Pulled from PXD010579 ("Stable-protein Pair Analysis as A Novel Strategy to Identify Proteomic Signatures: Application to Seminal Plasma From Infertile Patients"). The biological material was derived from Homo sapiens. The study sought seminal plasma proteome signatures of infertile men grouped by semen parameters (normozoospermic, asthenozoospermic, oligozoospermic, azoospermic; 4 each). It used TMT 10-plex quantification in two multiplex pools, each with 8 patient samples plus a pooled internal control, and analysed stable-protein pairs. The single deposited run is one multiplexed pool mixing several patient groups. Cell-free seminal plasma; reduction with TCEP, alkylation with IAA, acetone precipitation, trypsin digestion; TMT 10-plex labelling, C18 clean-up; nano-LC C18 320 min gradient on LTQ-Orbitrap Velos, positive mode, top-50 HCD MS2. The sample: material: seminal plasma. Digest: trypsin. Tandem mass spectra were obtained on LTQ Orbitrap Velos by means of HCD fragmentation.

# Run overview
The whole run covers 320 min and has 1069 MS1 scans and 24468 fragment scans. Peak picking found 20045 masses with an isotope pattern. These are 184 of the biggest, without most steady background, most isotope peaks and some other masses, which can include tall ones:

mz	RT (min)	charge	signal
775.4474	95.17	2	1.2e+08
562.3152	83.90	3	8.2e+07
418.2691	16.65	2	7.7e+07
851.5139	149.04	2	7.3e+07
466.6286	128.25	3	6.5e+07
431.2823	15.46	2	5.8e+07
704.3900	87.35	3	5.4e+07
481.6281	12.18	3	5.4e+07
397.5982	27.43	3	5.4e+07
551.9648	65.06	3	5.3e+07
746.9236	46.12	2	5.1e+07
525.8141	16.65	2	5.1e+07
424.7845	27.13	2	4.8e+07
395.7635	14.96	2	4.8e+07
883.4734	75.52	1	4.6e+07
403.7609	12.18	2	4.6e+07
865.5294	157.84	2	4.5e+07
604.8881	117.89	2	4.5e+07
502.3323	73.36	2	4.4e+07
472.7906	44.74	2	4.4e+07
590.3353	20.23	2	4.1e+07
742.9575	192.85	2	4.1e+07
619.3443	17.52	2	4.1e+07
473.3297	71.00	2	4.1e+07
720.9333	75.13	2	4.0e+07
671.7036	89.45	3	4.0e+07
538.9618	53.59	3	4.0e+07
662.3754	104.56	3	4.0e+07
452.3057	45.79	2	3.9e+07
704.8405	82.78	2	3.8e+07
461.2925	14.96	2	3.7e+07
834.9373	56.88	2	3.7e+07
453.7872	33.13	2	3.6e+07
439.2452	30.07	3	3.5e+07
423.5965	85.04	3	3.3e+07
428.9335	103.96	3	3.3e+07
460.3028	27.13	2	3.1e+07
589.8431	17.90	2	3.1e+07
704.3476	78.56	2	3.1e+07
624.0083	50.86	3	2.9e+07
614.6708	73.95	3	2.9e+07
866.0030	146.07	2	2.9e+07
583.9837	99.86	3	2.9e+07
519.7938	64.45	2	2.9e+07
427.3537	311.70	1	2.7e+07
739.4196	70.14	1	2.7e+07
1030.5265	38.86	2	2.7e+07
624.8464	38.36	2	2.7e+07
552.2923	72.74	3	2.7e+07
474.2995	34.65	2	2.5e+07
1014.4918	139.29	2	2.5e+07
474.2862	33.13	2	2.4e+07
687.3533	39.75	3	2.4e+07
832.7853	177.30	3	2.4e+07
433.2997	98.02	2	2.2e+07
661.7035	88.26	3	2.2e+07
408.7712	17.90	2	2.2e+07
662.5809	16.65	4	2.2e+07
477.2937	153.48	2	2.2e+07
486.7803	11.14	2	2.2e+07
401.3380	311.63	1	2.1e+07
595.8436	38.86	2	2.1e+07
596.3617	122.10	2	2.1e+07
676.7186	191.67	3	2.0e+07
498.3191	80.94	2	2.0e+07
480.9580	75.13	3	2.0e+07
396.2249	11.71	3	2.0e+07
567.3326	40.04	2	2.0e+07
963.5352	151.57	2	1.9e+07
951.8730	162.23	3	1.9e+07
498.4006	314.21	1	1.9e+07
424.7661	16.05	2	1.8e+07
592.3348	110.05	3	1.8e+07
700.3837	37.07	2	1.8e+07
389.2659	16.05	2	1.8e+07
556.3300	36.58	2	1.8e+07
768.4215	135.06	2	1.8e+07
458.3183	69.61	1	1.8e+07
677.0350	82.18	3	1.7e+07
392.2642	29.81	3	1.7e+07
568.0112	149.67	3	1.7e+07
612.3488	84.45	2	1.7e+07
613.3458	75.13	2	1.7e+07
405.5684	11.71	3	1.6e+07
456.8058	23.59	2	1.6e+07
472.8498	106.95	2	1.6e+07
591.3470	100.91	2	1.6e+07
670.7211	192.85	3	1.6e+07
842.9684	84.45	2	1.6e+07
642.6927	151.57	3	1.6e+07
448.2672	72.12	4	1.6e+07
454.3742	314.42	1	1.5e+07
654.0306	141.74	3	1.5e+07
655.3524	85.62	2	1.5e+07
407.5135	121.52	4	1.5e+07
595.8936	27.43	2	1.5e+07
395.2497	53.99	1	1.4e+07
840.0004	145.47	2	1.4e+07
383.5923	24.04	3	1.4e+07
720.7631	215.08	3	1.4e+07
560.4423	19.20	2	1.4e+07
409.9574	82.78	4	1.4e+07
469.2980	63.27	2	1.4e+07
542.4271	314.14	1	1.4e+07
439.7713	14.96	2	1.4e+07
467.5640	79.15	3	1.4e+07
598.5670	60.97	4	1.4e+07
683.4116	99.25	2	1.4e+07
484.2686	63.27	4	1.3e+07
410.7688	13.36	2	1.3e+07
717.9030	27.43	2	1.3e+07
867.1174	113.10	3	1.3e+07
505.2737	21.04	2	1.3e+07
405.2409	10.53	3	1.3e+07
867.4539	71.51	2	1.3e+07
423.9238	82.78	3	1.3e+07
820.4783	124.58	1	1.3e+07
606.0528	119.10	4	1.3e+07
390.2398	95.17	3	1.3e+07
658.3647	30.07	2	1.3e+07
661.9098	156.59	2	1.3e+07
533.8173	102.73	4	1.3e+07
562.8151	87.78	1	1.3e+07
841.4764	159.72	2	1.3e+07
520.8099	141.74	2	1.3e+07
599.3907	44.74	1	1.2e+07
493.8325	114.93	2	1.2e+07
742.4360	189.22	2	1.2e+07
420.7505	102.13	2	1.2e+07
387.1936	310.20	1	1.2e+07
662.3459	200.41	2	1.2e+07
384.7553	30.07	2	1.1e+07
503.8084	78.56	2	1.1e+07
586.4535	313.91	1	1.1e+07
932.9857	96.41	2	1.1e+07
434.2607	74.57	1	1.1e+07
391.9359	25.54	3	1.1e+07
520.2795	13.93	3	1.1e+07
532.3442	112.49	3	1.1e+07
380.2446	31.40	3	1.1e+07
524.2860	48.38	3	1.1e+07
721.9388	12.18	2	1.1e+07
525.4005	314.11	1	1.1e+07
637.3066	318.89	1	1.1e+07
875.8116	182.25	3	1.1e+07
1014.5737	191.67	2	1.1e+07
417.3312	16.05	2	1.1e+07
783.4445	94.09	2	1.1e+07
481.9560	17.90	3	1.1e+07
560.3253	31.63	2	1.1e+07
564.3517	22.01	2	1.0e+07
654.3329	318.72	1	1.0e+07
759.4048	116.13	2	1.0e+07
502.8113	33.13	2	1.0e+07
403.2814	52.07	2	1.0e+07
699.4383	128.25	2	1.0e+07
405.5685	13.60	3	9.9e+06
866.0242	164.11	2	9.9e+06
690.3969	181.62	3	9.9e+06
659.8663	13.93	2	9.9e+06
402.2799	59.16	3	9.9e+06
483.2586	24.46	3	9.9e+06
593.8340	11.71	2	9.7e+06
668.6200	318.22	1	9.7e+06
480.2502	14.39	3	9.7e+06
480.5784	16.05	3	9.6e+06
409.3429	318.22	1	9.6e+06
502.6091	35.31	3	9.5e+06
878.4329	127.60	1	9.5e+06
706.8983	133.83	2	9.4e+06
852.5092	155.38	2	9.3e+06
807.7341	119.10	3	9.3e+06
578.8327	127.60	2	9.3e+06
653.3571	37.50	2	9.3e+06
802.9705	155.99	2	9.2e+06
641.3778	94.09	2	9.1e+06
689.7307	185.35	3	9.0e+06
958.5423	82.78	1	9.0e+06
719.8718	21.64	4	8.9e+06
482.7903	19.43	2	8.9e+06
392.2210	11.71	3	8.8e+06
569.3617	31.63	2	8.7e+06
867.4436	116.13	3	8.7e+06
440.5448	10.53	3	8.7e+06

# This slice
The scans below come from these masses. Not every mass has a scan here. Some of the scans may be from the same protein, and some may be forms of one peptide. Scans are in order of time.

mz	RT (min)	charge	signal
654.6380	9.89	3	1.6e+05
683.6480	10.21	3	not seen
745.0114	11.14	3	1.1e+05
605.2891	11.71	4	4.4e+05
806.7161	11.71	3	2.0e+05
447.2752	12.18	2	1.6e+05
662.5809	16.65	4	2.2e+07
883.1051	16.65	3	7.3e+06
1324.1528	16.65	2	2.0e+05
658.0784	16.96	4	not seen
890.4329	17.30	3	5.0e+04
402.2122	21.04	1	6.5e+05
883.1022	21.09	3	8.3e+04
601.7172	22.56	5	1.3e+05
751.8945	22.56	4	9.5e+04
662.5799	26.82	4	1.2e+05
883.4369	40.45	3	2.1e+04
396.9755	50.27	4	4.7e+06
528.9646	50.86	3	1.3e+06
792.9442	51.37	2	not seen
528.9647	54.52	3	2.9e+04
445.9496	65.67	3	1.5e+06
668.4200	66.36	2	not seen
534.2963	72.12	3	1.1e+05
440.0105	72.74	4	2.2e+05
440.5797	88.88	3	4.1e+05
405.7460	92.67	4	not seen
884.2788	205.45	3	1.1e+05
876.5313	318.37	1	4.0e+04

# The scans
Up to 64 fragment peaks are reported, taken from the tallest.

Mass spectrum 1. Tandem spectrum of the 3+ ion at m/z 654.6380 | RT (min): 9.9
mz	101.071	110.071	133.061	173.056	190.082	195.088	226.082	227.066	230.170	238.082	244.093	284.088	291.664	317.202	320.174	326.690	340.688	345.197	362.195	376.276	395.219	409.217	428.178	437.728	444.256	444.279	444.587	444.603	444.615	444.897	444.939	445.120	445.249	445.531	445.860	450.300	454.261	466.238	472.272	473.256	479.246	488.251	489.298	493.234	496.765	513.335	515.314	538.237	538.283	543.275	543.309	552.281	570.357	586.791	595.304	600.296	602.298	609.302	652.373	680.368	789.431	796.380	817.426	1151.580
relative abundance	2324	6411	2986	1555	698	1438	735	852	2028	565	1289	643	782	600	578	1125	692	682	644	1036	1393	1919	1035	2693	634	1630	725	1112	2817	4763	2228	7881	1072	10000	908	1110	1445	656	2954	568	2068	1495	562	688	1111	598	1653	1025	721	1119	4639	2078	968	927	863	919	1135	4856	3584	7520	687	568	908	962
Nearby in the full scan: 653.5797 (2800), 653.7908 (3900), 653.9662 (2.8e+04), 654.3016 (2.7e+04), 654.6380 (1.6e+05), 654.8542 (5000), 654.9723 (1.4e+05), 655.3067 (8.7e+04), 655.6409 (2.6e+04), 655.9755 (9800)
Proposed peptides:
* (tmt)-GGQAHHGTQNPSQDQGN (confidence 0.99)
What each peak is:
* 101.071 = Q immonium
* 110.071 = H immonium
* 133.061 = y(1)
* 173.056 = y(2)-NH3
* 190.082 = y(2)
* 195.088 = int HG
* 230.170 = intact tag
* 244.093 = int QD
* 340.688 = b(5)++
* 409.217 = b(6)++
* 428.178 = int PSQD
* 437.728 = b(7)++
* 444.279 = a(3)
* 454.261 = b(3)-H2O
* 472.272 = b(3)
* 479.246 = b(8)-H2O++
* 488.251 = b(8)++
* 515.314 = a(4)
* 543.275 = b(9)-H2O++
* 543.309 = b(4)
* 552.281 = b(9)++
* 600.296 = b(10)-H2O++
* 609.302 = b(10)++
* 652.373 = a(5)
* 680.368 = b(5)
* 789.431 = a(6)
* 817.426 = b(6)

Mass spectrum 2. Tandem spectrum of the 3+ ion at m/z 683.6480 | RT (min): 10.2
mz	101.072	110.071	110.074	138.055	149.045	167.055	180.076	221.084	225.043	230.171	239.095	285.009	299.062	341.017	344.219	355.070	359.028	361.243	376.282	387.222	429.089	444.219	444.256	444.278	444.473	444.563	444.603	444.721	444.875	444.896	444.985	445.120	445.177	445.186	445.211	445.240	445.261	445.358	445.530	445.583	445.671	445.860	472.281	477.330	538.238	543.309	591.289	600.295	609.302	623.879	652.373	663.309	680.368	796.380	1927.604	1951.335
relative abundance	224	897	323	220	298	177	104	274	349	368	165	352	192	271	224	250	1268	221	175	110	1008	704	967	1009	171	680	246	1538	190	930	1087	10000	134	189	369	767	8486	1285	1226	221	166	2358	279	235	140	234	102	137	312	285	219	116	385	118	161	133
Compared with scan 1, this peptide measures about 87.03 Da heavier. The peaks in common include scan 1's b(4), b(5) and b(10)++.
Proposed peptides:
* (tmt)-GGQAHHGTQNPSQDQGNS (confidence 0.85)
* something unlisted (confidence 0.15)
What each peak is:
* 101.072 = Q immonium
* 110.071 = H immonium
* 230.171 = intact tag
* 444.278 = a(3)
* 543.309 = b(4)
* 600.295 = b(10)-H2O++
* 609.302 = b(10)++
* 652.373 = a(5)
* 680.368 = b(5)

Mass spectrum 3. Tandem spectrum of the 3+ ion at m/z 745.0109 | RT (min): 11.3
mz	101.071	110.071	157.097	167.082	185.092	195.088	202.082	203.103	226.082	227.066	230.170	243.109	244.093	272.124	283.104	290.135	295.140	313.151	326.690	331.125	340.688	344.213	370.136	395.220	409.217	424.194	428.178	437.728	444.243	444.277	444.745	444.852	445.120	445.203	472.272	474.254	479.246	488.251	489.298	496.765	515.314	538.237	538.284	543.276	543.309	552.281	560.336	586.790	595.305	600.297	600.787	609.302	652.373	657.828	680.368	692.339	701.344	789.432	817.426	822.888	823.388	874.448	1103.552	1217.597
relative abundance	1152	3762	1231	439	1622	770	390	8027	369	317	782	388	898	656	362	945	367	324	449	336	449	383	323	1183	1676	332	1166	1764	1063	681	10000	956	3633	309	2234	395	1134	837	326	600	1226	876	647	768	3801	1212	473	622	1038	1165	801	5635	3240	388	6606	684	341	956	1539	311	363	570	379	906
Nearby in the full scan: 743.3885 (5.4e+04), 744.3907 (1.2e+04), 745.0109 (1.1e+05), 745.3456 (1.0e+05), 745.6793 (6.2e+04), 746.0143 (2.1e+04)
Against scan 2, this peptide measures about 184.09 Da heavier. Shared peaks include that scan's b(4), b(5) and b(10)++.
Proposed peptides:
* (tmt)-GGQAHHGTQNPSQDQGNSPS (confidence 0.99)
What each peak is:
* 101.071 = Q immonium
* 110.071 = H immonium
* 185.092 = y(2)-H2O
* 195.088 = int HG
* 202.082 = int NS
* 203.103 = y(2)
* 230.170 = intact tag
* 243.109 = int QN
* 244.093 = int QD
* 272.124 = y(3)-H2O
* 290.135 = y(3)
* 295.140 = int PSQ-H2O
* 313.151 = int PSQ
* 331.125 = int SQD
* 340.688 = b(5)++
* 344.213 = b(2)
* 409.217 = b(6)++
* 424.194 = int HGTQ
* 428.178 = int PSQD
* 437.728 = b(7)++
* 444.277 = a(3)
* 472.272 = b(3)
* 479.246 = b(8)-H2O++
* 488.251 = b(8)++
* 515.314 = a(4)
* 543.276 = b(9)-H2O++
* 543.309 = b(4)
* 552.281 = b(9)++
* 600.297 = b(10)-H2O++
* 600.787 = b(10)-NH3++
* 609.302 = b(10)++
* 652.373 = a(5)
* 657.828 = b(11)++
* 680.368 = b(5)
* 692.339 = b(12)-H2O++
* 701.344 = b(12)++
* 789.432 = a(6)
* 817.426 = b(6)
* 822.888 = b(14)++
* 823.388 = b(14)++ isotope
* 874.448 = b(7)
* 1103.552 = b(9)
* 1217.597 = b(10)

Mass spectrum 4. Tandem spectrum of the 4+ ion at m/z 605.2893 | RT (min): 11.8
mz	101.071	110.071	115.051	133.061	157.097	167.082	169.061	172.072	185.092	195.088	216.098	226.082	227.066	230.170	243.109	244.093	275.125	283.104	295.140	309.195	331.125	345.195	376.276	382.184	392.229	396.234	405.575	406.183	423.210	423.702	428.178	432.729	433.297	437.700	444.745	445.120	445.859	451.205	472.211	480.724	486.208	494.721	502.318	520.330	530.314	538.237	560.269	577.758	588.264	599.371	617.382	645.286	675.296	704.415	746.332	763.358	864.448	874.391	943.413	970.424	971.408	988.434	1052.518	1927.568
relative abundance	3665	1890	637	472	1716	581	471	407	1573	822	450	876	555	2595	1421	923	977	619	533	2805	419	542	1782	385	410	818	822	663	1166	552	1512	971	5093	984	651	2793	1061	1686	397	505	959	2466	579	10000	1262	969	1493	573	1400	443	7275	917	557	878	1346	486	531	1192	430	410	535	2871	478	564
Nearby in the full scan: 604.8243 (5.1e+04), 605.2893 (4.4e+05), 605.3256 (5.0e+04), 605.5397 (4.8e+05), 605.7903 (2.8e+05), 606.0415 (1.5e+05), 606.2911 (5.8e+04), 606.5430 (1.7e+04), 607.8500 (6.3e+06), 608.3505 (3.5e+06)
Proposed peptides:
* GGQAHHGTQNPSQDQGNSPSGK(tmt) (confidence 0.99)
What each peak is:
* 101.071 = Q immonium
* 110.071 = H immonium
* 115.051 = b(2)
* 157.097 = int PS-CO
* 167.082 = int PS-H2O
* 172.072 = int GN
* 185.092 = int PS
* 195.088 = int HG
* 216.098 = int SQ
* 226.082 = b(3)-NH3
* 230.170 = intact tag
* 243.109 = b(3)
* 244.093 = int QD
* 275.125 = int HH
* 309.195 = y(4)++
* 331.125 = int SQD
* 376.276 = y(1)
* 423.210 = a(5)
* 428.178 = int PSQD
* 433.297 = y(2)
* 437.700 = b(9)++
* 451.205 = b(5)
* 486.208 = b(10)-NH3++
* 494.721 = b(10)++
* 502.318 = y(3)-H2O
* 520.330 = y(3)
* 560.269 = a(6)
* 577.758 = b(12)-H2O++
* 588.264 = b(6)
* 599.371 = y(4)-H2O
* 617.382 = y(4)
* 645.286 = b(7)
* 704.415 = y(5)
* 746.332 = b(8)
* 874.391 = b(9)
* 970.424 = b(10)-H2O
* 971.408 = b(10)-NH3
* 988.434 = b(10)

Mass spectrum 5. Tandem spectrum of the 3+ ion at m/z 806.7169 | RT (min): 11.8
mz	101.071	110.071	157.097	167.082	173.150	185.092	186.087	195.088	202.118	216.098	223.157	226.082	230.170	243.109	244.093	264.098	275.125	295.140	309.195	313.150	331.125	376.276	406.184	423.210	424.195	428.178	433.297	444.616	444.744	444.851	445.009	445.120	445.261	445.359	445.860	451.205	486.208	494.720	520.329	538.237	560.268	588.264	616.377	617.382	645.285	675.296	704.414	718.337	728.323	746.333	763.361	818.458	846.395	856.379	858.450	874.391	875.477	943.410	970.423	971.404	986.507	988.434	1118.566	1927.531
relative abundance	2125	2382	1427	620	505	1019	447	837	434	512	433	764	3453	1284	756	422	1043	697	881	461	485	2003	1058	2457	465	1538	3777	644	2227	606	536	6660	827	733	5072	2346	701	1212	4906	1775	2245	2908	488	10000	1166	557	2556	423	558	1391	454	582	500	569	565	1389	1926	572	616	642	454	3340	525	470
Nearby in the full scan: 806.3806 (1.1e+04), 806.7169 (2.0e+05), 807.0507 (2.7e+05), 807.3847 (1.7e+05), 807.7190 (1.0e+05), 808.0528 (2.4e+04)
Same neutral mass as scan 4, in a different charge state and at about the same time. The peaks in common include scan 4's b(10), b(10)++, y(1), y(2), y(3), y(4), y(4)++ and y(5).
Proposed peptides:
* GGQAHHGTQNPSQDQGNSPSGK(tmt) (confidence 0.99)
What each peak is:
* 101.071 = Q immonium
* 110.071 = H immonium
* 157.097 = int PS-CO
* 167.082 = int PS-H2O
* 185.092 = int PS
* 186.087 = int GQ
* 195.088 = int HG
* 216.098 = int SQ
* 226.082 = b(3)-NH3
* 230.170 = intact tag
* 243.109 = b(3)
* 244.093 = int QD
* 275.125 = int HH
* 295.140 = int PSQ-H2O
* 309.195 = y(4)++
* 313.150 = int PSQ
* 331.125 = int SQD
* 376.276 = y(1)
* 423.210 = a(5)
* 424.195 = int HGTQ
* 428.178 = int PSQD
* 433.297 = y(2)
* 451.205 = b(5)
* 486.208 = b(10)-NH3++
* 494.720 = b(10)++
* 520.329 = y(3)
* 560.268 = a(6)
* 588.264 = b(6)
* 617.382 = y(4)
* 645.285 = b(7)
* 704.414 = y(5)
* 718.337 = a(8)
* 728.323 = b(8)-H2O
* 746.333 = b(8)
* 818.458 = y(6)
* 846.395 = a(9)
* 856.379 = b(9)-H2O
* 858.450 = y(7)-NH3
* 874.391 = b(9)
* 875.477 = y(7)
* 970.423 = b(10)-H2O
* 971.404 = b(10)-NH3
* 986.507 = y(8)-NH3
* 988.434 = b(10)
* 1118.566 = y(9)

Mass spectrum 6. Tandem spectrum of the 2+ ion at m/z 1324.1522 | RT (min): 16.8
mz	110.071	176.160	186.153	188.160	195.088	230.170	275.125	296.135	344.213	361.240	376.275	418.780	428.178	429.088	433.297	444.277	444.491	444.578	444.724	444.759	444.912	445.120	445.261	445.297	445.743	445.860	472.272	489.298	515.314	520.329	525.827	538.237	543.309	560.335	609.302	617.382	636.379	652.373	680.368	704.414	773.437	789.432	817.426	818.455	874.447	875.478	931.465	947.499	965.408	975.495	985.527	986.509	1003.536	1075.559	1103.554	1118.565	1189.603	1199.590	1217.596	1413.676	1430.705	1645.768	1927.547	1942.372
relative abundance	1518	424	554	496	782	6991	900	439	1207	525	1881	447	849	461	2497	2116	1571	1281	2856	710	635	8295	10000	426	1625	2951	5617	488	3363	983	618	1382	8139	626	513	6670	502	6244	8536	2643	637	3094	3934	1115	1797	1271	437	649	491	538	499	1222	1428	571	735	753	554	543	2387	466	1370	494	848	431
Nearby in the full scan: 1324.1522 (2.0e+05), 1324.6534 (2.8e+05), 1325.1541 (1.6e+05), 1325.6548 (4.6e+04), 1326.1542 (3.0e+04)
Relative to scan 5, the neutral mass is about 229.16 Da heavier. Recurring here: scan 5's y(1), y(2), y(3), y(4), y(5), y(6), y(7) and y(9). Shifted by that mass: that scan's b(3) to 472.272, b(5) to 680.368, b(6) to 817.426, b(7) to 874.447, b(8) to 975.495.
Proposed peptides:
* (tmt)-GGQAHHGTQNPSQDQGNSPSGK(tmt) (confidence 0.99)
What each peak is:
* 110.071 = H immonium
* 195.088 = int HG
* 230.170 = intact tag
* 275.125 = int HH
* 296.135 = int HGT
* 344.213 = b(2)
* 376.275 = y(1)
* 428.178 = int PSQD
* 433.297 = y(2)
* 444.277 = a(3)
* 472.272 = b(3)
* 515.314 = a(4)
* 520.329 = y(3)
* 543.309 = b(4)
* 617.382 = y(4)
* 652.373 = a(5)
* 680.368 = b(5)
* 704.414 = y(5)
* 789.432 = a(6)
* 817.426 = b(6)
* 818.455 = y(6)
* 874.447 = b(7)
* 875.478 = y(7)
* 947.499 = a(8)
* 975.495 = b(8)
* 985.527 = y(8)-H2O
* 986.509 = y(8)-NH3
* 1003.536 = y(8)
* 1075.559 = a(9)
* 1103.554 = b(9)
* 1118.565 = y(9)
* 1189.603 = a(10)
* 1199.590 = b(10)-H2O
* 1217.596 = b(10)
* 1413.676 = y(12)-NH3
* 1430.705 = y(12)

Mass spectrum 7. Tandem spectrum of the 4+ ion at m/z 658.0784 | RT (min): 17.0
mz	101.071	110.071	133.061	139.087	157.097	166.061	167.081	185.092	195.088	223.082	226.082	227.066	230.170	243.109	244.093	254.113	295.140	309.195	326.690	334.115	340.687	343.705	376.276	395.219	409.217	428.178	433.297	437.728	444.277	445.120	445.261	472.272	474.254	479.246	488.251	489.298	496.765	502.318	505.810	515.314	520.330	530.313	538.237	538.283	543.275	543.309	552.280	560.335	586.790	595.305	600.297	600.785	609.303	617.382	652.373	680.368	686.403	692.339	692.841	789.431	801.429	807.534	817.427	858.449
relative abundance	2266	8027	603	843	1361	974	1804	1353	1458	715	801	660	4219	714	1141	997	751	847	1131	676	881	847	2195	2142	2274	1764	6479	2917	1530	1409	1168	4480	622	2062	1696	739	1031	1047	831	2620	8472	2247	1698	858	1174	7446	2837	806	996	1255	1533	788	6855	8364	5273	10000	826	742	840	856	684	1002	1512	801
Against scan 6, the neutral mass is about 18.01 Da lighter. Recurring here: that scan's b(3), b(4), b(5), b(6), y(1), y(2), y(3) and y(4).
Proposed peptides:
* (tmt)-GGQAHHGTQNPS(-h2o)QDQGNSPSGK(tmt) (confidence 0.55)
* (tmt)-GGQAHHGTQNPSQDQGNS(-h2o)PSGK(tmt) (confidence 0.20)
* (tmt)-GGQAHHGT(-h2o)QNPSQDQGNSPSGK(tmt) (confidence 0.05)
* something unlisted (confidence 0.20)
The site of the modification is ambiguous.
What each peak is under the best match:
* 101.071 = Q immonium
* 110.071 = H immonium
* 139.087 = int PS(-h2o)-CO
* 157.097 = int SP-CO
* 167.081 = int PS(-h2o)
* 185.092 = int SP
* 195.088 = int HG
* 230.170 = intact tag
* 243.109 = int QN
* 244.093 = int QD
* 295.140 = int PS(-h2o)Q
* 309.195 = y(4)++
* 340.687 = b(5)++
* 343.705 = y(5)-H2O++
* 376.276 = y(1)
* 409.217 = b(6)++
* 433.297 = y(2)
* 437.728 = b(7)++
* 444.277 = a(3)
* 472.272 = b(3)
* 479.246 = b(8)-H2O++
* 488.251 = b(8)++
* 502.318 = y(3)-H2O
* 515.314 = a(4)
* 520.330 = y(3)
* 543.275 = b(9)-H2O++
* 543.309 = b(4)
* 552.280 = b(9)++
* 600.297 = b(10)-H2O++
* 600.785 = b(10)-NH3++
* 609.303 = b(10)++
* 617.382 = y(4)
* 652.373 = a(5)
* 680.368 = b(5)
* 686.403 = y(5)-H2O
* 692.339 = b(12)++
* 692.841 = b(12)++ isotope
* 789.431 = a(6)
* 801.429 = y(6)-NH3
* 817.427 = b(6)
* 858.449 = y(7)-NH3

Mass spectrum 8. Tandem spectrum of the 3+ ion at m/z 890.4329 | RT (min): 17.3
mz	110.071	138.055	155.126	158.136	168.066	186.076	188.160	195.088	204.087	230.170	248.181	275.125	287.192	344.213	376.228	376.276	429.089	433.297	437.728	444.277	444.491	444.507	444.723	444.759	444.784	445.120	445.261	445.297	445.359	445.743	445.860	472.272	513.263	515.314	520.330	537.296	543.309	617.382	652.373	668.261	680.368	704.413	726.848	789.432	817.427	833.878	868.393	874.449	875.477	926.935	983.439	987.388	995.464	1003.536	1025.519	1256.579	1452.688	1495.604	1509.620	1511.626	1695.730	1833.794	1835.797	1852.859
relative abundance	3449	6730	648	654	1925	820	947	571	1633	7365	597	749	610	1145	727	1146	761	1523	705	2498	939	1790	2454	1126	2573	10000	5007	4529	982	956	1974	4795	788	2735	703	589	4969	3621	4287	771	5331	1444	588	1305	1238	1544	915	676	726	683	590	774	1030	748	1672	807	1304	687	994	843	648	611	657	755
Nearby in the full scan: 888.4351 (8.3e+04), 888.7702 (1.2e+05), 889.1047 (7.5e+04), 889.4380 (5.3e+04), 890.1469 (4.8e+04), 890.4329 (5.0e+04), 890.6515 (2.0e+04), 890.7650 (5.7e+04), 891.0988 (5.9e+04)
Against scan 6, this peptide measures about 21.99 Da heavier. Shared peaks include that scan's b(7), y(1), y(2), y(3), y(4), y(5), y(7) and y(8). Moved by the same mass: that scan's y(12) to 1452.688.
Proposed peptides:
* (tmt)-GGQAHHGTQNPSQDQGNSPSGK(tmt) + a sodium ion in place of a proton (+21.982 Da) (site open) (confidence 0.90)
What each peak is:
* 110.071 = H immonium
* 230.170 = intact tag
* 287.192 = b(1)
* 344.213 = b(2)
* 376.276 = y(1)
* 433.297 = y(2)
* 437.728 = b(7)++
* 444.277 = a(3)
* 472.272 = b(3)
* 515.314 = a(4)
* 520.330 = y(3)
* 543.309 = b(4)
* 617.382 = y(4)
* 652.373 = a(5)
* 680.368 = b(5)
* 704.413 = y(5)
* 726.848 = y(12)++
* 789.432 = a(6)
* 817.427 = b(6)
* 833.878 = b(14)++
* 874.449 = b(7)
* 875.477 = y(7)
* 926.935 = y(16)++
* 983.439 = b(17)++
* 995.464 = y(17)++
* 1003.536 = y(8)
* 1452.688 = y(12)
* 1852.859 = y(16)

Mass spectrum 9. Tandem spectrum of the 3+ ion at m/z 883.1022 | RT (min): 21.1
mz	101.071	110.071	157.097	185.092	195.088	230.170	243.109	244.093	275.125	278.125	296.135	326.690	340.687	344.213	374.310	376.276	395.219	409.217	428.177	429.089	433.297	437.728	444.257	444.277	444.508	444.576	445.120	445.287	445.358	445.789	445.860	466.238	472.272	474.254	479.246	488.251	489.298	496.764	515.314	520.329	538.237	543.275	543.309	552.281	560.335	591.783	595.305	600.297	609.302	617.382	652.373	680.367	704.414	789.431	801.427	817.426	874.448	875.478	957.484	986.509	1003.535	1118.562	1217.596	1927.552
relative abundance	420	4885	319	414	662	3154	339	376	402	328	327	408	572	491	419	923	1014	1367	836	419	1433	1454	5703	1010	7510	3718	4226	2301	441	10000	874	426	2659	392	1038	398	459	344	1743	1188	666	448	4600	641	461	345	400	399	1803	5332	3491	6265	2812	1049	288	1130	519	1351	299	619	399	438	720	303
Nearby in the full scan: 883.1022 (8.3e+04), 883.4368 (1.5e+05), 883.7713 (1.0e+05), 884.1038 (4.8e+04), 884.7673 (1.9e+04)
The same neutral mass as scan 6, in a different charge state, but 4 min later. Recurring here: that scan's y(1), y(2), y(3), y(4), y(5), y(7), y(8) and y(9).
Proposed peptides:
* (tmt)-GGQAHHGTQNPSQDQGNSPSGK(tmt) (confidence 0.99)
What each peak is:
* 101.071 = Q immonium
* 110.071 = H immonium
* 157.097 = int PS-CO
* 185.092 = int PS
* 195.088 = int HG
* 230.170 = intact tag
* 243.109 = int QN
* 244.093 = int QD
* 275.125 = int HH
* 278.125 = int HGT-H2O
* 296.135 = int HGT
* 340.687 = b(5)++
* 344.213 = b(2)
* 376.276 = y(1)
* 409.217 = b(6)++
* 428.177 = int PSQD
* 433.297 = y(2)
* 437.728 = b(7)++
* 444.277 = a(3)
* 472.272 = b(3)
* 479.246 = b(8)-H2O++
* 488.251 = b(8)++
* 515.314 = a(4)
* 520.329 = y(3)
* 543.275 = b(9)-H2O++
* 543.309 = b(4)
* 552.281 = b(9)++
* 600.297 = b(10)-H2O++
* 609.302 = b(10)++
* 617.382 = y(4)
* 652.373 = a(5)
* 680.367 = b(5)
* 704.414 = y(5)
* 789.431 = a(6)
* 801.427 = y(6)-NH3
* 817.426 = b(6)
* 874.448 = b(7)
* 875.478 = y(7)
* 957.484 = b(8)-H2O
* 986.509 = y(8)-NH3
* 1003.535 = y(8)
* 1118.562 = y(9)
* 1217.596 = b(10)

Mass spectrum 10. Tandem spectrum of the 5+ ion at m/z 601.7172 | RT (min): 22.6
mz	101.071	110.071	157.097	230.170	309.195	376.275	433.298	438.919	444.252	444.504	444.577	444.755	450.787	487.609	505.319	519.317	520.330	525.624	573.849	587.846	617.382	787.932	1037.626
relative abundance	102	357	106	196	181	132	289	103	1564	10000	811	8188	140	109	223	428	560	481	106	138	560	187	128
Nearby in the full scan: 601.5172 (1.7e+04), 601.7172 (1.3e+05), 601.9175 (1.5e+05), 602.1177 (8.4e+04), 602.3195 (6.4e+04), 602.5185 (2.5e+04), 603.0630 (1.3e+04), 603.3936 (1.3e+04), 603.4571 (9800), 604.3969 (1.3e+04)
Relative to scan 6, the neutral mass is about 357.26 Da heavier. The peaks in common include that scan's y(1), y(2), y(3) and y(4). Moved by the same mass: that scan's b(5) to 1037.626 (b(6) here).
Proposed peptides:
* (tmt)-K(tmt)GGQAHHGTQNPSQDQGNSPSGK(tmt) (confidence 0.90)
What each peak is:
* 101.071 = Q immonium
* 110.071 = H immonium
* 230.170 = intact tag
* 309.195 = y(4)++
* 376.275 = y(1)
* 433.298 = y(2)
* 450.787 = b(5)++
* 487.609 = b(10)+++
* 519.317 = b(6)++
* 520.330 = y(3)
* 525.624 = b(11)+++
* 587.846 = b(7)++
* 617.382 = y(4)
* 787.932 = b(11)++
* 1037.626 = b(6)

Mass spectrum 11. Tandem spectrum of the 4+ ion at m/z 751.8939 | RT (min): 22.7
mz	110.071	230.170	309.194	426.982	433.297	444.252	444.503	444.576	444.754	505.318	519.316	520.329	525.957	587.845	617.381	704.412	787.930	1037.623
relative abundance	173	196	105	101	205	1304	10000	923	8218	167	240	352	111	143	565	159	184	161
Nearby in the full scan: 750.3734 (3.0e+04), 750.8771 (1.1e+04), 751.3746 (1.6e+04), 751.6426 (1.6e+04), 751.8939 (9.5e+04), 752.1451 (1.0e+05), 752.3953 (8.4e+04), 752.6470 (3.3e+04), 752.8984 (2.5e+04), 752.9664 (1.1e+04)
Same neutral mass as scan 10, at another charge and at about the same time. Recurring here: scan 10's b(6), b(6)++, b(7)++, b(11)++, y(2), y(3), y(4) and y(4)++.
Proposed peptides:
* (tmt)-K(tmt)GGQAHHGTQNPSQDQGNSPSGK(tmt) (confidence 0.90)
What each peak is:
* 110.071 = H immonium
* 230.170 = intact tag
* 309.194 = y(4)++
* 433.297 = y(2)
* 519.316 = b(6)++
* 520.329 = y(3)
* 587.845 = b(7)++
* 617.381 = y(4)
* 704.412 = y(5)
* 787.930 = b(11)++
* 1037.623 = b(6)

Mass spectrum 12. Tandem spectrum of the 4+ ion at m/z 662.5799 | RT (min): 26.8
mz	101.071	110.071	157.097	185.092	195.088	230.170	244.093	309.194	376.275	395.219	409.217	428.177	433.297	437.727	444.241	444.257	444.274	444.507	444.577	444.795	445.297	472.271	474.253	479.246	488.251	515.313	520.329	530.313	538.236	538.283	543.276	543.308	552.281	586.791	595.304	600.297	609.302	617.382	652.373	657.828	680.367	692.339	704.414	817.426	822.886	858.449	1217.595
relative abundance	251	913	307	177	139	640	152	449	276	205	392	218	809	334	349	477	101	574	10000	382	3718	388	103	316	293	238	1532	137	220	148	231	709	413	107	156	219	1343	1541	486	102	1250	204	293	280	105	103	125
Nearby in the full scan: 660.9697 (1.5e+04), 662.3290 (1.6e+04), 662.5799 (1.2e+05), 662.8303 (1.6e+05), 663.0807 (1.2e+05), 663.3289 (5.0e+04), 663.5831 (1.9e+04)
The same neutral mass as scan 6, in a different charge state, but 10 min later. Recurring here: scan 6's b(5), b(6), b(10), y(1), y(2), y(3), y(4) and y(5).
Proposed peptides:
* (tmt)-GGQAHHGTQNPSQDQGNSPSGK(tmt) (confidence 0.99)
What each peak is:
* 101.071 = Q immonium
* 110.071 = H immonium
* 230.170 = intact tag
* 309.194 = y(4)++
* 376.275 = y(1)
* 409.217 = b(6)++
* 428.177 = int PSQD
* 433.297 = y(2)
* 437.727 = b(7)++
* 444.274 = a(3)
* 472.271 = b(3)
* 479.246 = b(8)-H2O++
* 488.251 = b(8)++
* 515.313 = a(4)
* 520.329 = y(3)
* 543.276 = b(9)-H2O++
* 543.308 = b(4)
* 552.281 = b(9)++
* 600.297 = b(10)-H2O++
* 609.302 = b(10)++
* 617.382 = y(4)
* 652.373 = a(5)
* 657.828 = b(11)++
* 680.367 = b(5)
* 692.339 = b(12)-H2O++
* 704.414 = y(5)
* 817.426 = b(6)
* 822.886 = b(14)++
* 858.449 = y(7)-NH3
* 1217.595 = b(10)

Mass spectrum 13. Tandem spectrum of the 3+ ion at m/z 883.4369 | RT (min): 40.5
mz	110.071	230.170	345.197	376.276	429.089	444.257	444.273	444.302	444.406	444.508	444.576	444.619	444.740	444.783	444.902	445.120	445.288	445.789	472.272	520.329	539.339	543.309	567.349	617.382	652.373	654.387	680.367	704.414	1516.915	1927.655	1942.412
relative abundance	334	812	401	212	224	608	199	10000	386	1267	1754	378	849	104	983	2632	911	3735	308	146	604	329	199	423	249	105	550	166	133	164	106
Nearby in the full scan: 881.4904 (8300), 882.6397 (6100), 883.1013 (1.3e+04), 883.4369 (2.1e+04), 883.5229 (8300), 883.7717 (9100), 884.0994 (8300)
Proposed peptides:
* (tmt)-GGQAHHGTQNPSQDQGNSPSGK(tmt) with an M+1 precursor (confidence 0.85)
* something unlisted (confidence 0.15)
What each peak is:
* 110.071 = H immonium
* 230.170 = intact tag
* 376.276 = y(1)
* 444.273 = a(3)
* 472.272 = b(3)
* 520.329 = y(3)
* 543.309 = b(4)
* 617.382 = y(4)
* 652.373 = a(5)
* 680.367 = b(5)
* 704.414 = y(5)

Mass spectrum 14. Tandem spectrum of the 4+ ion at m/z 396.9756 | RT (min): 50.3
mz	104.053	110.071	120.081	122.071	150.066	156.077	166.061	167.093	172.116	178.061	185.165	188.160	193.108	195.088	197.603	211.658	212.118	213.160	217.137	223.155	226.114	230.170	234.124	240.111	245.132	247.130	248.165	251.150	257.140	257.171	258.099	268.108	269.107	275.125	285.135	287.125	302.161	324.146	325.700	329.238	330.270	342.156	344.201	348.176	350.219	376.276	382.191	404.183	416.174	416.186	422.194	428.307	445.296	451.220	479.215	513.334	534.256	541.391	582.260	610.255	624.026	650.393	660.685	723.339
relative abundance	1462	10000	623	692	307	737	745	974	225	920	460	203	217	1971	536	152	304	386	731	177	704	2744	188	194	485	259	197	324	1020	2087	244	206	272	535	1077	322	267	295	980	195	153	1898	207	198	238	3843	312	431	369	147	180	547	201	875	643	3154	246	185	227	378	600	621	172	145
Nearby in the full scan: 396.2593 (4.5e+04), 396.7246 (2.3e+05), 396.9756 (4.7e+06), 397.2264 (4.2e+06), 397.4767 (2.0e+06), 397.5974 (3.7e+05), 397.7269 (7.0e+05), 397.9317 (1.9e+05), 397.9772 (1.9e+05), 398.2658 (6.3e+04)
Proposed peptides:
* GHFHMIVIHHK(tmt) (confidence 0.99)
What each peak is:
* 104.053 = M immonium
* 110.071 = H immonium
* 120.081 = F immonium
* 167.093 = a(2)
* 185.165 = int IV-CO
* 195.088 = b(2)
* 213.160 = int IV
* 217.137 = int MI-CO
* 223.155 = int IH-CO
* 230.170 = intact tag
* 240.111 = b(4)++
* 245.132 = int MI
* 247.130 = int HH-CO
* 251.150 = int IH
* 257.140 = int HF-CO
* 257.171 = y(2)++
* 269.107 = int HM
* 275.125 = int HH
* 285.135 = int HF
* 324.146 = b(3)-H2O
* 325.700 = y(3)++
* 342.156 = b(3)
* 344.201 = int MIV
* 350.219 = int VIH
* 376.276 = y(1)
* 382.191 = int HMI
* 416.174 = int FHM
* 422.194 = int HFH
* 451.220 = a(4)
* 479.215 = b(4)
* 513.334 = y(2)
* 582.260 = a(5)
* 610.255 = b(5)
* 650.393 = y(3)
* 723.339 = b(6)

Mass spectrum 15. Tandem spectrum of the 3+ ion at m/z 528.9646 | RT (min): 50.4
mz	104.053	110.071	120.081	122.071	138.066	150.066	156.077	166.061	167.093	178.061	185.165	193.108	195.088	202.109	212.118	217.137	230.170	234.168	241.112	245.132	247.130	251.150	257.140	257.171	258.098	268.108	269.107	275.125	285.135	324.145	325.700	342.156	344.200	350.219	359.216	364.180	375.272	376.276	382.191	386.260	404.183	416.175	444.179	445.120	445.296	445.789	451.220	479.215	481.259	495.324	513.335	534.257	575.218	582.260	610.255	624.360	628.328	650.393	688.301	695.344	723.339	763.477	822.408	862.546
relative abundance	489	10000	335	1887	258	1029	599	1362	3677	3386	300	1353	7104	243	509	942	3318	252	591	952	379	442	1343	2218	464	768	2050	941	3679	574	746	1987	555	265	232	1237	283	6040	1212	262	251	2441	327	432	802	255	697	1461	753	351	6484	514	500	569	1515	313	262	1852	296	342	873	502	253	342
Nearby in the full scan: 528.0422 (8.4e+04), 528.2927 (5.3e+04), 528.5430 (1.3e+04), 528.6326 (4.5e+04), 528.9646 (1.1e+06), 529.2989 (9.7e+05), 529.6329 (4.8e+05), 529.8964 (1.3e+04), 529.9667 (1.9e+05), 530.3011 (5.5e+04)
Same neutral mass as scan 14, in a different charge state and at about the same time. The peaks in common include scan 14's b(4), b(5), b(6), y(1), y(2), y(2)++, y(3) and y(3)++.
Proposed peptides:
* GHFHMIVIHHK(tmt) (confidence 0.99)
What each peak is:
* 104.053 = M immonium
* 110.071 = H immonium
* 120.081 = F immonium
* 167.093 = a(2)
* 195.088 = b(2)
* 217.137 = int MI-CO
* 230.170 = intact tag
* 241.112 = int HM-CO
* 245.132 = int MI
* 247.130 = int HH-CO
* 251.150 = int IH
* 257.140 = int HF-CO
* 257.171 = y(2)++
* 269.107 = int HM
* 275.125 = int HH
* 285.135 = int HF
* 324.145 = b(3)-H2O
* 325.700 = y(3)++
* 342.156 = b(3)
* 344.200 = int MIV
* 350.219 = int VIH
* 376.276 = y(1)
* 382.191 = int HMI
* 416.175 = int FHM
* 451.220 = a(4)
* 479.215 = b(4)
* 481.259 = int HMIV
* 495.324 = y(2)-H2O
* 513.335 = y(2)
* 582.260 = a(5)
* 610.255 = b(5)
* 650.393 = y(3)
* 695.344 = a(6)
* 723.339 = b(6)
* 763.477 = y(4)
* 822.408 = b(7)
* 862.546 = y(5)

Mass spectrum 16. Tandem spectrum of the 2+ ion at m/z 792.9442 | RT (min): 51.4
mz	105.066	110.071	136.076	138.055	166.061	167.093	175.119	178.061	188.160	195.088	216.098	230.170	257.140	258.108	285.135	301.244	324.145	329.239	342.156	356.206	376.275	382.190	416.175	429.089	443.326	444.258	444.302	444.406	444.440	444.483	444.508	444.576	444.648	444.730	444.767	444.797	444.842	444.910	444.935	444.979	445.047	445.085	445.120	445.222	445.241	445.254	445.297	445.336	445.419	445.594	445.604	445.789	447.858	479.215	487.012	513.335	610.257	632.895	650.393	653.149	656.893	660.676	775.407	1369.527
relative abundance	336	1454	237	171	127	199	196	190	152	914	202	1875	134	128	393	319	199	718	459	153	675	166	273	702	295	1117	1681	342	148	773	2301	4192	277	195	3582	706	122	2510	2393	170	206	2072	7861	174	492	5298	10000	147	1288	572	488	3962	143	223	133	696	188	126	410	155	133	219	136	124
The same neutral mass as scan 14, in a different charge state. The peaks in common include that scan's b(2), b(3), b(4), b(5), y(1), y(2) and y(3).
Proposed peptides:
* GHFHMIVIHHK(tmt) (confidence 0.80)
* something unlisted (confidence 0.20)
What each peak is:
* 110.071 = H immonium
* 167.093 = a(2)
* 195.088 = b(2)
* 230.170 = intact tag
* 324.145 = b(3)-H2O
* 342.156 = b(3)
* 376.275 = y(1)
* 479.215 = b(4)
* 513.335 = y(2)
* 610.257 = b(5)
* 650.393 = y(3)

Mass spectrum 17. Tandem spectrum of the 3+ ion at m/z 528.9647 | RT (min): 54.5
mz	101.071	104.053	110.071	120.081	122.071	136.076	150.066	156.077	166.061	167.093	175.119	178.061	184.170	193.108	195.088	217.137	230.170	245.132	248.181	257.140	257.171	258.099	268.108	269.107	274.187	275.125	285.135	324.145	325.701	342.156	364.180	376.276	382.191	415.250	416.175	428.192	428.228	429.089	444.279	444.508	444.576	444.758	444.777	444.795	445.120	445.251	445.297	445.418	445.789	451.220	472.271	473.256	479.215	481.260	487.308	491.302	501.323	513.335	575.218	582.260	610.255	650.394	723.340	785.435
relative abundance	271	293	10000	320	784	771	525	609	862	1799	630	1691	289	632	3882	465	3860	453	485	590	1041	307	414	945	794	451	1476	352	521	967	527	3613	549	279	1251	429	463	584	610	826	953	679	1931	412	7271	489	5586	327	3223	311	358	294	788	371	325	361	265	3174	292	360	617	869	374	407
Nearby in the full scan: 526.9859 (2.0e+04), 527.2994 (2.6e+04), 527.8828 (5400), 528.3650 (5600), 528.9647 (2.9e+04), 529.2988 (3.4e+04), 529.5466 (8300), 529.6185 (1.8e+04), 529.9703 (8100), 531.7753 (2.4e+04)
The same precursor as scan 15, but 4 min later. Recurring here: scan 15's b(4), b(5), b(6), y(1), y(2), y(2)++, y(3) and y(3)++.
Proposed peptides:
* GHFHMIVIHHK(tmt) (confidence 0.99)
What each peak is:
* 104.053 = M immonium
* 110.071 = H immonium
* 120.081 = F immonium
* 167.093 = a(2)
* 195.088 = b(2)
* 230.170 = intact tag
* 257.171 = y(2)++
* 324.145 = b(3)-H2O
* 325.701 = y(3)++
* 342.156 = b(3)
* 376.276 = y(1)
* 382.191 = int HMI
* 415.250 = y(8)+++
* 416.175 = int FHM
* 451.220 = a(4)
* 479.215 = b(4)
* 481.260 = int HMIV
* 513.335 = y(2)
* 582.260 = a(5)
* 610.255 = b(5)
* 650.394 = y(3)
* 723.340 = b(6)

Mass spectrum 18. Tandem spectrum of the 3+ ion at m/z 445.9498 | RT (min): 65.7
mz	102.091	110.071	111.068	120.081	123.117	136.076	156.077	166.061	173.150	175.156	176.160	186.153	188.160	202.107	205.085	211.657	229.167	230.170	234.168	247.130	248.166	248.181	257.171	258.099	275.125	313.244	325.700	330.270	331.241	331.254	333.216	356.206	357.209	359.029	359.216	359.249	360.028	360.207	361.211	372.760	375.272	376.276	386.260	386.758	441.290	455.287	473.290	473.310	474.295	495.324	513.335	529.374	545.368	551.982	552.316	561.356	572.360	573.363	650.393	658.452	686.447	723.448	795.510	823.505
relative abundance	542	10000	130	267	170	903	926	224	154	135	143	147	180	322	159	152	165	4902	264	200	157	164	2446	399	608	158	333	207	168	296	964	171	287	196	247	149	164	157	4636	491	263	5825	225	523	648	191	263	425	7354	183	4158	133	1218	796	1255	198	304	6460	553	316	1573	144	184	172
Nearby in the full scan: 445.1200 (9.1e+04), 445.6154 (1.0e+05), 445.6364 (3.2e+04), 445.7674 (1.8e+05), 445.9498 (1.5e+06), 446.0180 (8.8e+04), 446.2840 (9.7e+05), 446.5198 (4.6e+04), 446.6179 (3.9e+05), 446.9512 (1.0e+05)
Against scan 15, the neutral mass is about 249.04 Da lighter. Shared peaks include scan 15's y(1), y(2), y(2)++, y(3) and y(3)++. Moved by the same mass: that scan's b(5) to 361.211 (b(1) here), b(6) to 474.295 (b(2) here), b(7) to 573.363 (b(3) here).
Proposed peptides:
* (tmt)-MIVIHHK(tmt) (confidence 0.98)
What each peak is:
* 110.071 = H immonium
* 230.170 = intact tag
* 247.130 = int HH-CO
* 257.171 = y(2)++
* 275.125 = int HH
* 325.700 = y(3)++
* 333.216 = a(1)
* 359.249 = y(1)-NH3
* 361.211 = b(1)
* 376.276 = y(1)
* 474.295 = b(2)
* 495.324 = y(2)-H2O
* 513.335 = y(2)
* 545.368 = a(3)
* 573.363 = b(3)
* 650.393 = y(3)
* 658.452 = a(4)
* 686.447 = b(4)
* 795.510 = a(5)
* 823.505 = b(5)

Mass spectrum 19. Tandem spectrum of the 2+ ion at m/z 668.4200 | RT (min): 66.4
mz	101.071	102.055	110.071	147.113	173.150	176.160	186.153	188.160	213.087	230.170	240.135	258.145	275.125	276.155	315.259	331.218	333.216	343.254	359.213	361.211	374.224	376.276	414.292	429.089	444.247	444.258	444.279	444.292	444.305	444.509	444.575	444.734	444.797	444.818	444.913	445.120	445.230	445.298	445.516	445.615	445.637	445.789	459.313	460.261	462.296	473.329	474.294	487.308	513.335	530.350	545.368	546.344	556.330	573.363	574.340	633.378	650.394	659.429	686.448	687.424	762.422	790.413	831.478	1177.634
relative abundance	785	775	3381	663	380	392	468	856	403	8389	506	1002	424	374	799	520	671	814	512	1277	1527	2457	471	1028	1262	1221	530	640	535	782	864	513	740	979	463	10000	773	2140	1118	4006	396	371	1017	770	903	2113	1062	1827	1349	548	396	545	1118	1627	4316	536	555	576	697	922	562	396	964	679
The same neutral mass as scan 18, at another charge. The peaks in common include scan 18's b(1), b(2), b(3), b(4), y(1), y(2) and y(3).
Proposed peptides:
* (tmt)-MIVIHHK(tmt) (confidence 0.75)
* something unlisted (confidence 0.25)
What each peak is:
* 110.071 = H immonium
* 230.170 = intact tag
* 333.216 = a(1)
* 361.211 = b(1)
* 376.276 = y(1)
* 474.294 = b(2)
* 513.335 = y(2)
* 545.368 = a(3)
* 573.363 = b(3)
* 650.394 = y(3)
* 686.448 = b(4)

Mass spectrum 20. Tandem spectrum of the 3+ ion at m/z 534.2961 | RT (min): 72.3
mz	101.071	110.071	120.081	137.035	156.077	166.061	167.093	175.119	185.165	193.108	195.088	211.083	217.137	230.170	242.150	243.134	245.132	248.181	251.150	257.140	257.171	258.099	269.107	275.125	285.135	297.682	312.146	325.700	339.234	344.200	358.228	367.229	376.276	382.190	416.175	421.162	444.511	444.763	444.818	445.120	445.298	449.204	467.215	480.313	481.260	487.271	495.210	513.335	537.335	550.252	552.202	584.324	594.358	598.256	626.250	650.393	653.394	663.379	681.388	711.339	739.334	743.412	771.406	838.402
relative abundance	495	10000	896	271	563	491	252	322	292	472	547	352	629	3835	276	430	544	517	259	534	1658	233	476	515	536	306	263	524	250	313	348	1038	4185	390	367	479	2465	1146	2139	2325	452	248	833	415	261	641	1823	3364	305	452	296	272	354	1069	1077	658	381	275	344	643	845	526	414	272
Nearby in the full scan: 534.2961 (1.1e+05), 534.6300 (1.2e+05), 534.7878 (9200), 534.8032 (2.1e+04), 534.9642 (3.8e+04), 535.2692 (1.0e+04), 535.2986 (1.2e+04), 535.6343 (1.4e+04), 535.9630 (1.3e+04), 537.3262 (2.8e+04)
Relative to scan 14, the neutral mass is about 15.99 Da heavier. Recurring here: scan 14's b(2), y(1), y(2), y(2)++, y(3) and y(3)++. Moved by the same mass: scan 14's b(4) to 495.210, b(5) to 626.250, b(6) to 739.334.
Proposed peptides:
* GHFH(ox)MIVIHHK(tmt) (confidence 0.60)
* GH(ox)FHMIVIHHK(tmt) (confidence 0.35)
The site of the modification is ambiguous.
What each peak is under the best match:
* 110.071 = H immonium
* 120.081 = F immonium
* 167.093 = a(2)
* 195.088 = b(2)
* 217.137 = int MI-CO
* 230.170 = intact tag
* 245.132 = int MI
* 251.150 = int IH
* 257.140 = int HF-CO
* 257.171 = y(2)++
* 275.125 = int HH
* 285.135 = int HF
* 325.700 = y(3)++
* 344.200 = int MIV
* 376.276 = y(1)
* 467.215 = a(4)
* 495.210 = b(4)
* 513.335 = y(2)
* 598.256 = a(5)
* 626.250 = b(5)
* 650.393 = y(3)
* 711.339 = a(6)
* 739.334 = b(6)
* 838.402 = b(7)

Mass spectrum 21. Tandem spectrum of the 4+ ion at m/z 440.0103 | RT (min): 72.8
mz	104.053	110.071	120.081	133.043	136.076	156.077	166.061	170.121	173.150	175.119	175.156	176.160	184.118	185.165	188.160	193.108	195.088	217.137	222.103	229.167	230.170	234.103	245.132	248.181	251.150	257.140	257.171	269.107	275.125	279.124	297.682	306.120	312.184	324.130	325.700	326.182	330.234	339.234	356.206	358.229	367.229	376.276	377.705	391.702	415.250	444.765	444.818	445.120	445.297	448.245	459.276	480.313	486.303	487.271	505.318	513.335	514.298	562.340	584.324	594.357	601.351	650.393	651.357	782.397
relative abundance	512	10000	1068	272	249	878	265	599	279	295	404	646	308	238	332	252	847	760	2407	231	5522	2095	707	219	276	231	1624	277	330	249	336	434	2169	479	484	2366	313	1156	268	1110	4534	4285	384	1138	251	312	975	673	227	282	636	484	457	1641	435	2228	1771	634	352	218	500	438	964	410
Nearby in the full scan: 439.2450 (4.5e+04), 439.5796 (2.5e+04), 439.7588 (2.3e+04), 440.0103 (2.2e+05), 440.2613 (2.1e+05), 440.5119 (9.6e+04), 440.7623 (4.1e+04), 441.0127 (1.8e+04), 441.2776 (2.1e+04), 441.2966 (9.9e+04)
Against scan 14, this peptide measures about 172.14 Da heavier. Recurring here: scan 14's y(1), y(2), y(2)++, y(3) and y(3)++. Shifted by that mass, divided by the ion's charge: that scan's b(2) to 367.229 (b(1) here), b(3) to 514.298 (b(2) here), b(4) to 651.357 (b(3) here), b(4)++ to 326.182 (b(3)++ here), b(5) to 782.397 (b(4) here).
Proposed peptides:
* (tmt)-HFHMIVIHHK(tmt) (confidence 0.99)
What each peak is:
* 104.053 = M immonium
* 110.071 = H immonium
* 120.081 = F immonium
* 184.118 = b(1)++
* 217.137 = int MI-CO
* 230.170 = intact tag
* 245.132 = int MI
* 251.150 = int IH
* 257.171 = y(2)++
* 269.107 = int HM
* 275.125 = int HH
* 325.700 = y(3)++
* 326.182 = b(3)++
* 339.234 = a(1)
* 367.229 = b(1)
* 376.276 = y(1)
* 391.702 = b(4)++
* 415.250 = y(8)+++
* 448.245 = b(5)++
* 486.303 = a(2)
* 513.335 = y(2)
* 514.298 = b(2)
* 650.393 = y(3)
* 651.357 = b(3)
* 782.397 = b(4)

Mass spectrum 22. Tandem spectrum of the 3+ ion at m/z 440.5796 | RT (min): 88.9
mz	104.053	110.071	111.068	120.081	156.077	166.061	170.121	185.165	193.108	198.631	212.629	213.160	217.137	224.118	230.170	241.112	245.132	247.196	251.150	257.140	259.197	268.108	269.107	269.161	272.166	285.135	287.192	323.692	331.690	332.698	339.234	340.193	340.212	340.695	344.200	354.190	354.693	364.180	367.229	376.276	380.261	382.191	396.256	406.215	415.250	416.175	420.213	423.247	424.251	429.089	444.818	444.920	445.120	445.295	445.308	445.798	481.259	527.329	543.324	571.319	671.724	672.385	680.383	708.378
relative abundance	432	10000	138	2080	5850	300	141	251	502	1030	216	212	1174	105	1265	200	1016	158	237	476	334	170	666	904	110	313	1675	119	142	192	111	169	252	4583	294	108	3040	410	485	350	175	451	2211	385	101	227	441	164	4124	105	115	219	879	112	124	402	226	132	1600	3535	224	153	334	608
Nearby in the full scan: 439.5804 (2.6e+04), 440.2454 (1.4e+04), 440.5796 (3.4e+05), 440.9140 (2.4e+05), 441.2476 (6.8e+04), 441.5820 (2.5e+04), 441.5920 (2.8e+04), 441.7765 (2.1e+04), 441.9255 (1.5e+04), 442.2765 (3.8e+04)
Proposed peptides:
* (tmt)-GHFHMIVIH (confidence 0.99)
What each peak is:
* 104.053 = M immonium
* 110.071 = H immonium
* 120.081 = F immonium
* 156.077 = y(1)
* 185.165 = int IV-CO
* 212.629 = b(2)++
* 213.160 = int IV
* 217.137 = int MI-CO
* 230.170 = intact tag
* 241.112 = int HM-CO
* 245.132 = int MI
* 251.150 = y(2)-H2O
* 257.140 = int HF-CO
* 259.197 = a(1)
* 269.107 = int HM
* 269.161 = y(2)
* 285.135 = int HF
* 287.192 = b(1)
* 344.200 = int MIV
* 354.693 = b(4)++
* 382.191 = int HMI
* 396.256 = a(2)
* 416.175 = int FHM
* 420.213 = b(5)++
* 424.251 = b(2)
* 481.259 = int HMIV
* 543.324 = a(3)
* 571.319 = b(3)
* 680.383 = a(4)
* 708.378 = b(4)

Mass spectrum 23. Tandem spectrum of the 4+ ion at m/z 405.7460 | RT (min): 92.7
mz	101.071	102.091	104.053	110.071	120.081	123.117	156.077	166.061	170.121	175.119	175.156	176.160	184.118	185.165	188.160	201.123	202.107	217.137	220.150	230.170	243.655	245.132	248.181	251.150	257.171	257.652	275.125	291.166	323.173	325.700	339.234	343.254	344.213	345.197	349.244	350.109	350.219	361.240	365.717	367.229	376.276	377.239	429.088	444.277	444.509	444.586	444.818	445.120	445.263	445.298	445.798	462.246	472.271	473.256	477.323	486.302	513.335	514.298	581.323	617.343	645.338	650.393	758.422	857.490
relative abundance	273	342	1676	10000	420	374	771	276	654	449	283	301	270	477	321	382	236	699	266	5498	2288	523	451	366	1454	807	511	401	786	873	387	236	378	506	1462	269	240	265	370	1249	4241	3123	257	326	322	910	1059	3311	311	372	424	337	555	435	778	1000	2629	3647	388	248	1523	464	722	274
Against scan 14, the neutral mass is about 35.08 Da heavier. Recurring here: that scan's y(1), y(2), y(2)++, y(3) and y(3)++. Shifted by that mass, divided by the ion's charge: that scan's b(3) to 377.239 (b(1) here), b(4) to 514.298 (b(2) here), b(4)++ to 257.652 (b(2)++ here), b(5) to 645.338 (b(3) here), b(6) to 758.422 (b(4) here).
Proposed peptides:
* (tmt)-FHMIVIHHK(tmt) (confidence 0.99)
What each peak is:
* 104.053 = M immonium
* 110.071 = H immonium
* 120.081 = F immonium
* 217.137 = int MI-CO
* 230.170 = intact tag
* 245.132 = int MI
* 251.150 = int IH
* 257.171 = y(2)++
* 257.652 = b(2)++
* 275.125 = int HH
* 323.173 = b(3)++
* 325.700 = y(3)++
* 349.244 = a(1)
* 350.219 = int VIH
* 376.276 = y(1)
* 377.239 = b(1)
* 486.302 = a(2)
* 513.335 = y(2)
* 514.298 = b(2)
* 617.343 = a(3)
* 645.338 = b(3)
* 650.393 = y(3)
* 758.422 = b(4)
* 857.490 = b(5)

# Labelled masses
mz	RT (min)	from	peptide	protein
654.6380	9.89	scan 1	(tmt)-GGQAHHGTQNPSQDQGN	SEMG2
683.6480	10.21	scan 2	(tmt)-GGQAHHGTQNPSQDQGNS	SEMG2
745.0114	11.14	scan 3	(tmt)-GGQAHHGTQNPSQDQGNSPS	SEMG2
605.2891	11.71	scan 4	GGQAHHGTQNPSQDQGNSPSGK(tmt)	SEMG2
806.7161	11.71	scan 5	GGQAHHGTQNPSQDQGNSPSGK(tmt)	SEMG2
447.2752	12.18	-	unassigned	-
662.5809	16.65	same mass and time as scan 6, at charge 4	(tmt)-GGQAHHGTQNPSQDQGNSPSGK(tmt)	SEMG2
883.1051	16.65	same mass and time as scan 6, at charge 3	(tmt)-GGQAHHGTQNPSQDQGNSPSGK(tmt)	SEMG2
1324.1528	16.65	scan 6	(tmt)-GGQAHHGTQNPSQDQGNSPSGK(tmt)	SEMG2
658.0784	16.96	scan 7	(tmt)-GGQAHHGTQNPS(-h2o)QDQGNSPSGK(tmt) (uncertain)	SEMG2, if the peptide is right
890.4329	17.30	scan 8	(tmt)-GGQAHHGTQNPSQDQGNSPSGK(tmt) and a sodium ion in place of a proton (+21.982 Da), position not fixed by the fragments	SEMG2
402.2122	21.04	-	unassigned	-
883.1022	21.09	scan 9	(tmt)-GGQAHHGTQNPSQDQGNSPSGK(tmt)	SEMG2
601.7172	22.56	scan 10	(tmt)-K(tmt)GGQAHHGTQNPSQDQGNSPSGK(tmt)	SEMG2
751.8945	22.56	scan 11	(tmt)-K(tmt)GGQAHHGTQNPSQDQGNSPSGK(tmt)	SEMG2
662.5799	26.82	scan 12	(tmt)-GGQAHHGTQNPSQDQGNSPSGK(tmt)	SEMG2
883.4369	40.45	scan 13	(tmt)-GGQAHHGTQNPSQDQGNSPSGK(tmt) with an M+1 precursor	SEMG2
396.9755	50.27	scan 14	GHFHMIVIHHK(tmt)	SEMG2
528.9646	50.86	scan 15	GHFHMIVIHHK(tmt)	SEMG2
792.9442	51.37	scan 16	GHFHMIVIHHK(tmt) (uncertain)	SEMG2, if the peptide is right
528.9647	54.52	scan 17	GHFHMIVIHHK(tmt)	SEMG2
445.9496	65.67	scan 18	(tmt)-MIVIHHK(tmt)	SEMG2
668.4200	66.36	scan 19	(tmt)-MIVIHHK(tmt) (uncertain)	SEMG2, if the peptide is right
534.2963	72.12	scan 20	GHFH(ox)MIVIHHK(tmt) (site uncertain)	SEMG2
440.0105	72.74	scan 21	(tmt)-HFHMIVIHHK(tmt)	SEMG2
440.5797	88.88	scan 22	(tmt)-GHFHMIVIH	SEMG2
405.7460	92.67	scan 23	(tmt)-FHMIVIHHK(tmt)	SEMG2
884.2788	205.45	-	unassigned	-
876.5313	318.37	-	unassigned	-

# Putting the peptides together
- Scans 1, 2, 3, 4, 5, 6, 8, 9, 10, 11, 12, 13, 14, 15, 17, 18, 20, 21, 22 and 23: 10 peptides of Semenogelin-2 (SEMG2, Q02383). These scans cover residues 121-153 of its 582 residues. Scans 7, 16 and 19 may belong here too.